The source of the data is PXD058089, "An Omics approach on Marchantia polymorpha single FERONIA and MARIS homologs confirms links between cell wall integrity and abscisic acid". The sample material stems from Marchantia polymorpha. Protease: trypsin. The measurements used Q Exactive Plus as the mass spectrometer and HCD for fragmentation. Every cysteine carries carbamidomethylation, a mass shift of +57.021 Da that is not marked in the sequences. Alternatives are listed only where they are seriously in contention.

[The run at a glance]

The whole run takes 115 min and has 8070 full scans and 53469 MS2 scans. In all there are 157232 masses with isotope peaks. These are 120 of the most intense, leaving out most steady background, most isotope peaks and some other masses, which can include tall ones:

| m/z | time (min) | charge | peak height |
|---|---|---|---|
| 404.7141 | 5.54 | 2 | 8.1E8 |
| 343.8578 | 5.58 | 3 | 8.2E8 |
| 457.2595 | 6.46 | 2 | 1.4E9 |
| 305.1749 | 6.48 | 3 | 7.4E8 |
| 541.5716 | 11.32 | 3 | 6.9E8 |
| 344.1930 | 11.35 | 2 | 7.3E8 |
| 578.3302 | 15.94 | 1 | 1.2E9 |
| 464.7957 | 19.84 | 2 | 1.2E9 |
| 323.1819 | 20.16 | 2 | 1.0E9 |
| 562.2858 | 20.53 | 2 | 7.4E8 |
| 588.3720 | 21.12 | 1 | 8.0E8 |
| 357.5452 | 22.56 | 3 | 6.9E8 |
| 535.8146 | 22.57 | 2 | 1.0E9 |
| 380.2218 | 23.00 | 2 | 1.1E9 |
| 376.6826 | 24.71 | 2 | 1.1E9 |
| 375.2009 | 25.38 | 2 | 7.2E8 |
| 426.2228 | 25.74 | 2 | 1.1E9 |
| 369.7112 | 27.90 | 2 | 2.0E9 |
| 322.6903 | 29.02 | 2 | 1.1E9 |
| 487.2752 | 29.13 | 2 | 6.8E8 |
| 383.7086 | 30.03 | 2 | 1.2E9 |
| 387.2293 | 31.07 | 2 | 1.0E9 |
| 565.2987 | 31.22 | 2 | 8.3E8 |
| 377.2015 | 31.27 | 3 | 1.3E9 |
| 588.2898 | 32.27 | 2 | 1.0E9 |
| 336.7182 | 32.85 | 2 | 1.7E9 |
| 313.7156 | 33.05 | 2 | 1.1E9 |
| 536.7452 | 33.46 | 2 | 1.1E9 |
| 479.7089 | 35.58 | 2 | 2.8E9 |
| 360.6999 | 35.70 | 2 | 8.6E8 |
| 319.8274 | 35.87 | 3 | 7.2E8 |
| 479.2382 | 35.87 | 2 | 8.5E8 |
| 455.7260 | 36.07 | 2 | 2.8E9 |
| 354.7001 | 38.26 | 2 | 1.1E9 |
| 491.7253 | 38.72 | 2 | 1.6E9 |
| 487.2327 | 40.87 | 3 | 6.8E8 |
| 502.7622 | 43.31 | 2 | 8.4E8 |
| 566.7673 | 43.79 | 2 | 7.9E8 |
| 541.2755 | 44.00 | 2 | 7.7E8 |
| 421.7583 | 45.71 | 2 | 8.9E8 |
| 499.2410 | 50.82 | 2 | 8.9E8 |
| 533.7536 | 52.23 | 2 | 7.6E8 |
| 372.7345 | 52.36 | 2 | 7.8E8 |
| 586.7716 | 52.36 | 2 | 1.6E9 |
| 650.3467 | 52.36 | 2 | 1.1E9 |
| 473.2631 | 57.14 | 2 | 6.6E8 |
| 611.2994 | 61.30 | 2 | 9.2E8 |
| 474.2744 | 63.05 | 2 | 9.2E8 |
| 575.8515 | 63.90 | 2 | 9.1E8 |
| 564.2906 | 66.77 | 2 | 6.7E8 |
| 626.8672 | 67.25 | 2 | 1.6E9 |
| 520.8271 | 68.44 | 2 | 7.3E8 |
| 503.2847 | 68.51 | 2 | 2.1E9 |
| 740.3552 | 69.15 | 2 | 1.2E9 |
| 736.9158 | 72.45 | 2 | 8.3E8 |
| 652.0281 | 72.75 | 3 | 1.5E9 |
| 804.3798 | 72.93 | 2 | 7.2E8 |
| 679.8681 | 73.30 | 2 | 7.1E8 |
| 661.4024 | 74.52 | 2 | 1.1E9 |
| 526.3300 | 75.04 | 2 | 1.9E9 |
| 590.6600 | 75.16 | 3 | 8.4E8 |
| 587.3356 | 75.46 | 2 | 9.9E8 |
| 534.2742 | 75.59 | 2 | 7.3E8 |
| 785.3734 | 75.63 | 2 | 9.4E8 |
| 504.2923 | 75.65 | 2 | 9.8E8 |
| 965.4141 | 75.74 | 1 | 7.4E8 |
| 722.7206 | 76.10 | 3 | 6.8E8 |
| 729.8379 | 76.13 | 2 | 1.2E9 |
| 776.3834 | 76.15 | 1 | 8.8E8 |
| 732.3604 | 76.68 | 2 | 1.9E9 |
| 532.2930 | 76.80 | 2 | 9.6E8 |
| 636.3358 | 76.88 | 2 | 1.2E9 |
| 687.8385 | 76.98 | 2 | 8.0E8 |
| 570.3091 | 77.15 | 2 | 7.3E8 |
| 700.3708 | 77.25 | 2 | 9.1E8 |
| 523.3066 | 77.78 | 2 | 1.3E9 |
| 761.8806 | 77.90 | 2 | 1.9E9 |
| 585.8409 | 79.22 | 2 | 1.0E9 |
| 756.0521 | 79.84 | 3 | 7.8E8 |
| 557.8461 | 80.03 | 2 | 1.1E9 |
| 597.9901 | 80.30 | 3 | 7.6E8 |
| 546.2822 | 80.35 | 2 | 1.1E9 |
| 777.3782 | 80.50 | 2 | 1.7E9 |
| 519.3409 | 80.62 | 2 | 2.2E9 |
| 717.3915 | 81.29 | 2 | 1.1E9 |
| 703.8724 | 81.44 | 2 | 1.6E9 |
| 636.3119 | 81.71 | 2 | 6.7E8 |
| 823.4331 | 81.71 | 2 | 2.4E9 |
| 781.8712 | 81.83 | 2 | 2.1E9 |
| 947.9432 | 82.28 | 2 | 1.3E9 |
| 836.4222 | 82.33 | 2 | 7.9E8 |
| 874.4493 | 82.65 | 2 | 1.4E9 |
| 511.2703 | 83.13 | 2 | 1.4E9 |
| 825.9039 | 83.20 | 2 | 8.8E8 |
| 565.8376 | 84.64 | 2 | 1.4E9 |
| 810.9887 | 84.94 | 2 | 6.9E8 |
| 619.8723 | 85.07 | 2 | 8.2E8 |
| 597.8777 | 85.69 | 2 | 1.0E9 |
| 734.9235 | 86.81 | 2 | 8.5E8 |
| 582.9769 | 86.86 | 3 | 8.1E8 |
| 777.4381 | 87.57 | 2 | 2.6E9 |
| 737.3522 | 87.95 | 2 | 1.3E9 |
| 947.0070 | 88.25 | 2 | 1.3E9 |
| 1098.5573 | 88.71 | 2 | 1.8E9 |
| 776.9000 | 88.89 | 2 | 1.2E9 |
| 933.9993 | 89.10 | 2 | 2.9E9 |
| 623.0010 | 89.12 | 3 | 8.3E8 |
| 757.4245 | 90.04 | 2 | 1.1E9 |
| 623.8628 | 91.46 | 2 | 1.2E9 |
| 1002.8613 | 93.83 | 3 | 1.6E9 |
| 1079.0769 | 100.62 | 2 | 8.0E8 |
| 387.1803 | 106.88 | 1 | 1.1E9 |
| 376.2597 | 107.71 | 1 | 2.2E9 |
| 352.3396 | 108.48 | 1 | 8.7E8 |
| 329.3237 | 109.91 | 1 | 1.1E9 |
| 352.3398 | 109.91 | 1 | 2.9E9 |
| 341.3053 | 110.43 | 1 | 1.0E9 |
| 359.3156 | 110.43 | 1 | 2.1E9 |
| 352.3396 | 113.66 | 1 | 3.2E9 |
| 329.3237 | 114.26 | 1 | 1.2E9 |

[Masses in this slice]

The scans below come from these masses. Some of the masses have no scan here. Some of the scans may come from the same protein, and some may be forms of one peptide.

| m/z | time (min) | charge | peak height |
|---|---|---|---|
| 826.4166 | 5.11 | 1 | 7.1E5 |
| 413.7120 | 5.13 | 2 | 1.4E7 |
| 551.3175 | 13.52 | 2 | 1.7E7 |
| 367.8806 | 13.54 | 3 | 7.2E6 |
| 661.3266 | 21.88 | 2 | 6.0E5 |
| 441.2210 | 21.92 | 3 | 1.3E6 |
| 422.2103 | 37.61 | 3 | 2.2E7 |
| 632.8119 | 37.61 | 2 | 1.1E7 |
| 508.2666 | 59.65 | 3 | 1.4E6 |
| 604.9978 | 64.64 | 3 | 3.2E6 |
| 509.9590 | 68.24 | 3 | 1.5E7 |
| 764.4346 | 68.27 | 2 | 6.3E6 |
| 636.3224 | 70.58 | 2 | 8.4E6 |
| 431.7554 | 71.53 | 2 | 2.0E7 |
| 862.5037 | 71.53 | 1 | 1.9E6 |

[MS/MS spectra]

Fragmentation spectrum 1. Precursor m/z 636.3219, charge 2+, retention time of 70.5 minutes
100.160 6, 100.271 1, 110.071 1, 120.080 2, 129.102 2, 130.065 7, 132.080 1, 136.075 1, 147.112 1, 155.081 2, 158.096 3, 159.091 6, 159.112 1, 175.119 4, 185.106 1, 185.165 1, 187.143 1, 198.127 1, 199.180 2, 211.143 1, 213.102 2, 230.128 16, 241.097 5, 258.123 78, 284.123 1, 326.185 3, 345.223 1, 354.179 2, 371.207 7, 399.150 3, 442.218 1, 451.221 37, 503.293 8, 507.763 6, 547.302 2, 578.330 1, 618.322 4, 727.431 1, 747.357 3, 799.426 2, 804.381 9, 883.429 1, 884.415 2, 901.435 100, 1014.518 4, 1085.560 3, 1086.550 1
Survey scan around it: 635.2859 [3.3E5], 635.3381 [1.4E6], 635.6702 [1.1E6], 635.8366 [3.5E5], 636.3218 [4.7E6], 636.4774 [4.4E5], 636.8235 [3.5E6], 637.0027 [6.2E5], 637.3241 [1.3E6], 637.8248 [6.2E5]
Possible peptides: {"WAIPGEDSAAVR": "confident, 99%"}
Protein: Acyl-[acyl-carrier-protein] hydrolase (AXG93_2566s1040, A0A176VDC1)
Peak assignments: 175.119 y1, 345.223 y3, 503.293 y5, 618.322 y6, 747.357 y7, 804.381 y8, 901.435 y9, 451.221 y9++, 1014.518 y10, 507.763 y10++, 1085.560 y11, 258.123 b2, 371.207 b3, 883.429 y9-H2O, 884.415 y9-NH3, 442.218 y9-H2O++, 230.128 a2, 155.081 int PG, 211.143 int IP, 284.123 int PGE, 399.150 int PGED, 159.091 Imm-W

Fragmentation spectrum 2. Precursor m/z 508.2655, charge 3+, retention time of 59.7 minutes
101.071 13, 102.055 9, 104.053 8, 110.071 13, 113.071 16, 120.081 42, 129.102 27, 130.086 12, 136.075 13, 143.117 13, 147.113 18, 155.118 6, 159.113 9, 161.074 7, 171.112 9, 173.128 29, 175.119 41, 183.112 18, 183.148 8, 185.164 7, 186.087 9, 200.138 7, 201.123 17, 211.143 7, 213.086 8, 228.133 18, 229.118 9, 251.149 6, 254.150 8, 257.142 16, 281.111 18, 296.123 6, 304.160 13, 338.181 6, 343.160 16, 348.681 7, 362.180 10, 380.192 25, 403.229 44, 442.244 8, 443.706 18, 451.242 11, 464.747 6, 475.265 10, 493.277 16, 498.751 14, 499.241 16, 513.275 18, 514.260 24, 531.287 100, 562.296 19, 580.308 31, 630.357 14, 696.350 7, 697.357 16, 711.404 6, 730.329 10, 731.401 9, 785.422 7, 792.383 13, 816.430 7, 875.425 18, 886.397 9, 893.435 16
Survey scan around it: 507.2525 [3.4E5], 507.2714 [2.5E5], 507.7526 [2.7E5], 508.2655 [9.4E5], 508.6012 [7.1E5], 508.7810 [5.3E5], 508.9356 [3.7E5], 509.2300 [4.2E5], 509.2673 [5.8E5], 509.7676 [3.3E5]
Possible peptides: {"ELHLSPDTVQVER": "confident, 99%"}
Protein: PHD-type domain-containing protein (AXG93_2482s1080, A0A176VC83)
Peak assignments: 175.119 y1, 304.160 y2, 403.229 y3, 531.287 y4, 630.357 y5, 731.401 y6, 380.192 b3, 493.277 b4, 580.308 b5, 792.383 b7, 893.435 b8, 513.275 y4-H2O, 514.260 y4-NH3, 257.142 y4-H2O++, 362.180 b3-H2O, 475.265 b4-H2O, 562.296 b5-H2O, 875.425 b8-H2O, 102.055 a1, 173.128 int LS-CO, 183.112 int LS-H2O, 200.138 int VQ-CO, 201.123 int LS, 213.086 int PD, 228.133 int VQ, 229.118 int VE, 251.149 int LH, 338.181 int HLS, 101.071 Imm-Q, 110.071 Imm-H

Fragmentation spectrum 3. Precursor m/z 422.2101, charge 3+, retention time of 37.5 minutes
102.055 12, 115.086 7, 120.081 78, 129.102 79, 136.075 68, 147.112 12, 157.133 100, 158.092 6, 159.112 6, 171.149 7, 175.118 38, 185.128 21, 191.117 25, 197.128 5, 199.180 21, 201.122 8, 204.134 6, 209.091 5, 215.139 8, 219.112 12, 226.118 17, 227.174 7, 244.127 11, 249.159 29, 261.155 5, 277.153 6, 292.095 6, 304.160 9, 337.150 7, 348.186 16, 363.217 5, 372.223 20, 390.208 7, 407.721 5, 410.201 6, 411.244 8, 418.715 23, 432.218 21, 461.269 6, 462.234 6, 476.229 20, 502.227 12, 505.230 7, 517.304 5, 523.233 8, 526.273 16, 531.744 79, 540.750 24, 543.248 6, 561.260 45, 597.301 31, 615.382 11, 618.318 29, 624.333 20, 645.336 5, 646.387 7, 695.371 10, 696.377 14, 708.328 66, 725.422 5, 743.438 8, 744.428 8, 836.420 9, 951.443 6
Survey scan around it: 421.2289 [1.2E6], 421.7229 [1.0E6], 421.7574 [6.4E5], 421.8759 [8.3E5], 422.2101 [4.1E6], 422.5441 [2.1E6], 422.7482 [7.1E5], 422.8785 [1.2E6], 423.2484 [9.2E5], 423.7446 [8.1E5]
Possible peptides: {"ALEDKFEQER": "confident, 99%"}
Protein: Kinesin-like calmodulin-binding protein (AXG93_4225s1170, A0A176WSK4)
Peak assignments: 175.118 y1, 304.160 y2, 432.218 y3, 561.260 y4, 708.328 y5, 836.420 y6, 418.715 y6++, 951.443 y7, 476.229 y7++, 540.750 y8++, 185.128 b2, 158.092 y1-NH3, 543.248 y4-H2O, 410.201 y6-NH3++, 531.744 y8-H2O++, 157.133 a2, 244.127 int DK, 102.055 Imm-E, 120.081 Imm-F

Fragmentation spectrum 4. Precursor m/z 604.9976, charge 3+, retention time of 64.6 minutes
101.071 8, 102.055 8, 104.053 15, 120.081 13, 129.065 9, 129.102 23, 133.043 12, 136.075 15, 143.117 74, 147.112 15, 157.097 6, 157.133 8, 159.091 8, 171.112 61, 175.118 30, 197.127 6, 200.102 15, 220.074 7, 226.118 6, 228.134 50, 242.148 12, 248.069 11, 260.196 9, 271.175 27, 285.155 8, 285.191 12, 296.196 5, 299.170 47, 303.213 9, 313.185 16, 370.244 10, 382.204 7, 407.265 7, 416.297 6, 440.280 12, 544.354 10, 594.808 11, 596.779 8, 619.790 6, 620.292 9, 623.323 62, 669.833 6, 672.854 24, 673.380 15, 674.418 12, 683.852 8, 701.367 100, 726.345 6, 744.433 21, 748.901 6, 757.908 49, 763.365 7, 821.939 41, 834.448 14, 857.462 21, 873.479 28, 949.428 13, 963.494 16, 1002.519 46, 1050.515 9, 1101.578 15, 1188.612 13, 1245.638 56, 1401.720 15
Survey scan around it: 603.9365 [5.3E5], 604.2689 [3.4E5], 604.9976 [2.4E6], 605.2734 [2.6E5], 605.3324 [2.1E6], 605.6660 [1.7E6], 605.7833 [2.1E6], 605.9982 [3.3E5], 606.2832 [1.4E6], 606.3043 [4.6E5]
Possible peptides: {"VAGAIGVGSVEEAEQIKR": "confident, 99%"}
Protein: CUE domain-containing protein (AXG93_1420s1070, A0A176VWQ8)
Peak assignments: 175.118 y1, 303.213 y2, 416.297 y3, 544.354 y4, 744.433 y6, 873.479 y7, 1002.519 y8, 1101.578 y9, 1188.612 y10, 594.808 y10++, 1245.638 y11, 623.323 y11++, 672.854 y12++, 1401.720 y13, 701.367 y13++, 757.908 y14++, 821.939 y16++, 857.462 y17++, 171.112 b2, 228.134 b3, 299.170 b4, 748.901 y14-H2O++, 143.117 a2, 271.175 a4, 129.065 int AG, 129.102 int GV-CO, 157.097 int GV, 200.102 int AGA, 242.148 int QI, 313.185 int AGAI, 370.244 int QIK, 101.071 Imm-Q, 102.055 Imm-E
Likely co-fragmented peptide: CSECGPLFLK (2+, m/z 605.78): 147.112 y1, 248.069 b2, 260.196 y2, 407.265 y3, 674.418 y6, 834.448 y7, 963.494 y8

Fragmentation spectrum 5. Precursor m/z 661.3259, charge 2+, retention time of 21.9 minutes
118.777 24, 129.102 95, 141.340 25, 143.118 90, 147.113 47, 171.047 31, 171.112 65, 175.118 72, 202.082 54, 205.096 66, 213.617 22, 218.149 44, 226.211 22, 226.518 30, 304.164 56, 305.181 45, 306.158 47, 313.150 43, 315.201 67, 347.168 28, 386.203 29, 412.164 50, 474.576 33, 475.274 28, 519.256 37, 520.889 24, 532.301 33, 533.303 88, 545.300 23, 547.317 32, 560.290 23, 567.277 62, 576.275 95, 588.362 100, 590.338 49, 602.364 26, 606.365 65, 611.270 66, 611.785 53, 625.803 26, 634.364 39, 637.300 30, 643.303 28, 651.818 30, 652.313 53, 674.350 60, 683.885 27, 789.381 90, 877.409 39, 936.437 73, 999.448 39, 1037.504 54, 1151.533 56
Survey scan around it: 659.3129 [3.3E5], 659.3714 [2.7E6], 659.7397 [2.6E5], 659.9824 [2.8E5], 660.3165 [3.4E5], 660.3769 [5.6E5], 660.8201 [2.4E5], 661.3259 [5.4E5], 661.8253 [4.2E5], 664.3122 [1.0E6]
Possible peptides: {"AVNTFDAQKGDR": "confident, 99%"}
Protein: CUE domain-containing protein (AXG93_1420s1070, A0A176VWQ8)
Peak assignments: 175.118 y1, 347.168 y3, 674.350 y6, 789.381 y7, 936.437 y8, 1037.504 y9, 519.256 y9++, 1151.533 y10, 576.275 y10++, 625.803 y11++, 171.112 b2, 386.203 b4, 567.277 y10-H2O++, 143.118 a2, 652.313 parent-H2O++

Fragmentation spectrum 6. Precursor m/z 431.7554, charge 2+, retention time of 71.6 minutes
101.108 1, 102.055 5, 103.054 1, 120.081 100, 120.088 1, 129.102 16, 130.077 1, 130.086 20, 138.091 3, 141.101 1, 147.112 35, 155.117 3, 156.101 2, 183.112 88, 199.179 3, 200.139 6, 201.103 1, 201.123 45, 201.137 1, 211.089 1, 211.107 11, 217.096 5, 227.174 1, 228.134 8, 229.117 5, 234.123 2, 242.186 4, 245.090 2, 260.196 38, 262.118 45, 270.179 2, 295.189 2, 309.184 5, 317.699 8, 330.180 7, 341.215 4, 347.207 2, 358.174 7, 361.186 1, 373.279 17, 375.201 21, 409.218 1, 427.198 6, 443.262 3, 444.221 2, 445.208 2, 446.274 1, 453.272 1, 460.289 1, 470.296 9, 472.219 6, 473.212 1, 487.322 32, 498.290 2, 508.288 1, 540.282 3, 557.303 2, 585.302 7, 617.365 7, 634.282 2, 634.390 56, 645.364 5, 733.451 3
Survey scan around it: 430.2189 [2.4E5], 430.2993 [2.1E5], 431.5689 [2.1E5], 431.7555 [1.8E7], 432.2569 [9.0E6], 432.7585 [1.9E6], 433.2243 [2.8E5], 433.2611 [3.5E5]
Possible peptides: {"EVFNILK": "confident, 99%"}
Protein: Kinesin-like calmodulin-binding protein (AXG93_4225s1170, A0A176WSK4)
Peak assignments: 147.112 y1, 260.196 y2, 373.279 y3, 487.322 y4, 634.390 y5, 317.699 y5++, 229.117 b2, 129.102 y1-H2O, 130.086 y1-NH3, 242.186 y2-H2O, 470.296 y4-NH3, 617.365 y5-NH3, 309.184 y5-NH3++, 211.107 b2-H2O, 358.174 b3-H2O, 472.219 b4-H2O, 585.302 b5-H2O, 102.055 a1, 201.123 a2, 199.179 int IL-CO, 200.139 int NI-CO, 227.174 int IL, 228.134 int NI, 234.123 int FN-CO, 262.118 int FN, 341.215 int NIL, 361.186 int VFN, 375.201 int FNI, 101.108 Imm-K, 120.081 Imm-F

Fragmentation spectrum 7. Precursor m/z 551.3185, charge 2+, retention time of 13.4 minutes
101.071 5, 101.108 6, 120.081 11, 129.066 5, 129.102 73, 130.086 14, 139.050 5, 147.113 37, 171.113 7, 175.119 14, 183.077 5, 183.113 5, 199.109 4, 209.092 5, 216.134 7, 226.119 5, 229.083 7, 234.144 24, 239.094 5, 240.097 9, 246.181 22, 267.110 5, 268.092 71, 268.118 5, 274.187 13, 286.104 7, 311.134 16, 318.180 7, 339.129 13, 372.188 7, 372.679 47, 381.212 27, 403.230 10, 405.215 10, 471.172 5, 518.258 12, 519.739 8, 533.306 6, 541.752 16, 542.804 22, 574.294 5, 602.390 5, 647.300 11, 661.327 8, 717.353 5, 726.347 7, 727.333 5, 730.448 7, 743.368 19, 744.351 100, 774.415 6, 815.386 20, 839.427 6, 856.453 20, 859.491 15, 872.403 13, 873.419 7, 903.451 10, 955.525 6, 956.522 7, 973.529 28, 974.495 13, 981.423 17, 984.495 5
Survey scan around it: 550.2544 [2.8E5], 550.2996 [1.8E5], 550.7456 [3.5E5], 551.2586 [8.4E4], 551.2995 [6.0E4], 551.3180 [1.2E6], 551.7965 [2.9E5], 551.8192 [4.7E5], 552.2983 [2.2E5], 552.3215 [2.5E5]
Possible peptides: {"KNEQTAAIVK": "confident, 99%"}
Protein: Kinesin-like calmodulin-binding protein (AXG93_4225s1170, A0A176WSK4)
Peak assignments: 147.113 y1, 246.181 y2, 602.390 y6, 730.448 y7, 859.491 y8, 973.529 y9, 372.188 b3, 743.368 b7, 856.453 b8, 955.525 b9, 129.102 y1-H2O, 130.086 y1-NH3, 226.119 b2-NH3, 726.347 b7-NH3, 839.427 b8-NH3, 101.108 a1, 542.804 parent-NH3++, 101.071 Imm-Q, 956.522 b9 13C

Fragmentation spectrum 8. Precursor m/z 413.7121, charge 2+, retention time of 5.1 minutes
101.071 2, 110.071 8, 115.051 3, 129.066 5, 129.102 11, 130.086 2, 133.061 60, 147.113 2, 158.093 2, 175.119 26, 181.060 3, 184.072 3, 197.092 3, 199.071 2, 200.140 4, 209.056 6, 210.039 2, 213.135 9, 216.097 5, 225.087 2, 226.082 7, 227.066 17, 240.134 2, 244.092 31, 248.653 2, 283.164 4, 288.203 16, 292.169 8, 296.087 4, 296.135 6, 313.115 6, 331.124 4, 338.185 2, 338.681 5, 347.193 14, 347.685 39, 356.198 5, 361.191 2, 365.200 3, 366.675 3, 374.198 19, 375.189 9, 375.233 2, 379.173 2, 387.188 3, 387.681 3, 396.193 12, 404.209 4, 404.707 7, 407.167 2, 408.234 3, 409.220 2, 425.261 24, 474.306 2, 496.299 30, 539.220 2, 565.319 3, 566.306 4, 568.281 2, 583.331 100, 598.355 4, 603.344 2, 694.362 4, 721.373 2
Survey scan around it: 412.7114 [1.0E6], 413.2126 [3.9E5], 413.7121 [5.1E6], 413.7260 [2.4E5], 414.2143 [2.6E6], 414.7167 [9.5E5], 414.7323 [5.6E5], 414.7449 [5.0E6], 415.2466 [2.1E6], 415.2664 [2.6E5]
Possible peptides: {"DQSAHIR": "confident, 99%"}
Protein: Kinesin-like calmodulin-binding protein (AXG93_4225s1170, A0A176WSK4)
Peak assignments: 175.119 y1, 288.203 y2, 425.261 y3, 496.299 y4, 248.653 y4++, 583.331 y5, 292.169 y5++, 356.198 y6++, 244.092 b2, 331.124 b3, 539.220 b5, 158.093 y1-NH3, 408.234 y3-NH3, 565.319 y5-H2O, 566.306 y5-NH3, 283.164 y5-H2O++, 694.362 y6-NH3, 347.193 y6-H2O++, 347.685 y6-NH3++, 226.082 b2-H2O, 227.066 b2-NH3, 313.115 b3-H2O, 216.097 a2, 404.707 parent-H2O++, 296.135 int SAH, 409.220 int SAHI, 101.071 Imm-Q, 110.071 Imm-H

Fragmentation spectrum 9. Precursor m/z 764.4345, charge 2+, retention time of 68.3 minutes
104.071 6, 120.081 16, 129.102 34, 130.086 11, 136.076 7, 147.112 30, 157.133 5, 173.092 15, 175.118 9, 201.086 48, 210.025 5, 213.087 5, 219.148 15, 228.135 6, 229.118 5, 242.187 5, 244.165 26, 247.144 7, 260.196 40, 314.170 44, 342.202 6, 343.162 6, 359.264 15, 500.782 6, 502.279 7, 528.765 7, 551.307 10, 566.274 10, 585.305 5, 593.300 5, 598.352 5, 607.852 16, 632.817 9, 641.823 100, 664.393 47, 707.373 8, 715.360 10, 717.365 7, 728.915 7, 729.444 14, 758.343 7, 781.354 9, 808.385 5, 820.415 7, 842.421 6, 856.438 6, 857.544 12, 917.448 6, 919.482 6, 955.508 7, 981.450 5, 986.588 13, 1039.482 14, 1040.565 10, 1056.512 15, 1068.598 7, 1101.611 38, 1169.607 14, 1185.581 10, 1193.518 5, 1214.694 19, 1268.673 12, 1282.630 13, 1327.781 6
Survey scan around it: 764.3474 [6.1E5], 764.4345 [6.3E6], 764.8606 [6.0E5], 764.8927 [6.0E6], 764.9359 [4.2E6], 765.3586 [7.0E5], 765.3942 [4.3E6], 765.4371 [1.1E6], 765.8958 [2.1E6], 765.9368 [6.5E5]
Possible peptides: {"AELLDEKEQIVLK": "confident, 99%"}
Protein: Kinesin-like calmodulin-binding protein (AXG93_4225s1170, A0A176WSK4)
Peak assignments: 147.112 y1, 260.196 y2, 359.264 y3, 729.444 y6, 857.544 y7, 986.588 y8, 1101.611 y9, 551.307 y9++, 1214.694 y10, 607.852 y10++, 1327.781 y11, 664.393 y11++, 728.915 y12++, 201.086 b2, 314.170 b3, 1056.512 b9, 528.765 b9++, 1169.607 b10, 585.305 b10++, 1268.673 b11, 129.102 y1-H2O, 130.086 y1-NH3, 242.187 y2-H2O, 1039.482 b9-NH3, 173.092 a2, 229.118 int LD, 342.202 int LLD

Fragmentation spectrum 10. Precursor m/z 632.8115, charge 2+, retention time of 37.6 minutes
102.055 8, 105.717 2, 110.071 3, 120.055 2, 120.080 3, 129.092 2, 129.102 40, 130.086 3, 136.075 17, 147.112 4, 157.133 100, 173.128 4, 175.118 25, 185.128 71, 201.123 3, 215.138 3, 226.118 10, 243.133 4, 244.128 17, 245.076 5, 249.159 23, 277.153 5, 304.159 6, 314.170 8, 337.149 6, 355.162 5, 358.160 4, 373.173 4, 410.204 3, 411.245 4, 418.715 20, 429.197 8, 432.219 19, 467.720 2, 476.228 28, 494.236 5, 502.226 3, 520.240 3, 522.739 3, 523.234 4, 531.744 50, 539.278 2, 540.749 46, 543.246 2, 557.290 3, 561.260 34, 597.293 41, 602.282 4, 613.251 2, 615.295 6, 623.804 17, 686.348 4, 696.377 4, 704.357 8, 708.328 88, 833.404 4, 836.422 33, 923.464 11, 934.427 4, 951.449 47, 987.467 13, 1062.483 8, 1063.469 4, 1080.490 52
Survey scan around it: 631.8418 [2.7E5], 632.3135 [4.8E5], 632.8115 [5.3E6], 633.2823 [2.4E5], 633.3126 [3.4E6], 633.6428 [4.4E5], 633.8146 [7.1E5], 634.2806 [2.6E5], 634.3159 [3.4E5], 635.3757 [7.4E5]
The same neutral mass as scan 3, in a different charge state and at about the same time. The peaks in common include scan 3's y3, y4, y5, y6, y6++, y7, y7++ and y8++.
Possible peptides: {"ALEDKFEQER": "confident, 99%"}
Protein: Kinesin-like calmodulin-binding protein (AXG93_4225s1170, A0A176WSK4)
Peak assignments: 175.118 y1, 304.159 y2, 432.219 y3, 561.260 y4, 708.328 y5, 836.422 y6, 418.715 y6++, 951.449 y7, 476.228 y7++, 1080.490 y8, 540.749 y8++, 597.293 y9++, 185.128 b2, 314.170 b3, 429.197 b4, 557.290 b5, 704.357 b6, 833.404 b7, 543.246 y4-H2O, 410.204 y6-NH3++, 934.427 y7-NH3, 1062.483 y8-H2O, 1063.469 y8-NH3, 531.744 y8-H2O++, 539.278 b5-H2O, 686.348 b6-H2O, 157.133 a2, 623.804 parent-H2O++, 215.138 int LE-CO, 243.133 int LE, 244.128 int DK, 245.076 int ED, 355.162 int EDK-H2O, 358.160 int LED, 373.173 int EDK, 520.240 int EDKF, 102.055 Imm-E, 120.080 Imm-F

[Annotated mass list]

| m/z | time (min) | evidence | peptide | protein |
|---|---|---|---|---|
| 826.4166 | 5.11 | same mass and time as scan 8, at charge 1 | DQSAHIR | Kinesin-like calmodulin-binding protein (A0A176WSK4) |
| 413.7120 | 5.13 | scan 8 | DQSAHIR | Kinesin-like calmodulin-binding protein (A0A176WSK4) |
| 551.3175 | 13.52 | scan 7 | KNEQTAAIVK | Kinesin-like calmodulin-binding protein (A0A176WSK4) |
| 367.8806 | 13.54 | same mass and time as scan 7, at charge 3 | KNEQTAAIVK | Kinesin-like calmodulin-binding protein (A0A176WSK4) |
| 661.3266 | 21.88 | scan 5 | AVNTFDAQKGDR | CUE domain-containing protein (A0A176VWQ8) |
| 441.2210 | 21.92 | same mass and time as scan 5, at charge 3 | AVNTFDAQKGDR | CUE domain-containing protein (A0A176VWQ8) |
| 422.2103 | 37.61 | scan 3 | ALEDKFEQER | Kinesin-like calmodulin-binding protein (A0A176WSK4) |
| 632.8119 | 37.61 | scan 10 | ALEDKFEQER | Kinesin-like calmodulin-binding protein (A0A176WSK4) |
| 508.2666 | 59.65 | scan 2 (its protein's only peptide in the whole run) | ELHLSPDTVQVER | PHD-type domain-containing protein (A0A176VC83) (rests on one peptide) |
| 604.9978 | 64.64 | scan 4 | VAGAIGVGSVEEAEQIKR | CUE domain-containing protein (A0A176VWQ8) |
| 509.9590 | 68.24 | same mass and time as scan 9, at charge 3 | AELLDEKEQIVLK | Kinesin-like calmodulin-binding protein (A0A176WSK4) |
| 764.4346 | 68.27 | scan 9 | AELLDEKEQIVLK | Kinesin-like calmodulin-binding protein (A0A176WSK4) |
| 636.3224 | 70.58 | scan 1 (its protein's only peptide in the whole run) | WAIPGEDSAAVR | Acyl-[acyl-carrier-protein] hydrolase (A0A176VDC1) (rests on one peptide) |
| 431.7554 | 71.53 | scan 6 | EVFNILK | Kinesin-like calmodulin-binding protein (A0A176WSK4) |
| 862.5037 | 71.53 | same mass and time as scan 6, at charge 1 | EVFNILK | Kinesin-like calmodulin-binding protein (A0A176WSK4) |

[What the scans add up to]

- Scans 3, 6, 7, 8, 9 and 10: 5 peptides of Kinesin-like calmodulin-binding protein (AXG93_4225s1170, A0A176WSK4). These scans cover residues 838-850, 905-911, 965-974, 1032-1041 and 1180-1186 of its 1457 residues.
- Scans 4 and 5: 2 peptides of CUE domain-containing protein (AXG93_1420s1070, A0A176VWQ8). These scans cover residues 931-942 and 1014-1031 of its 1119 residues.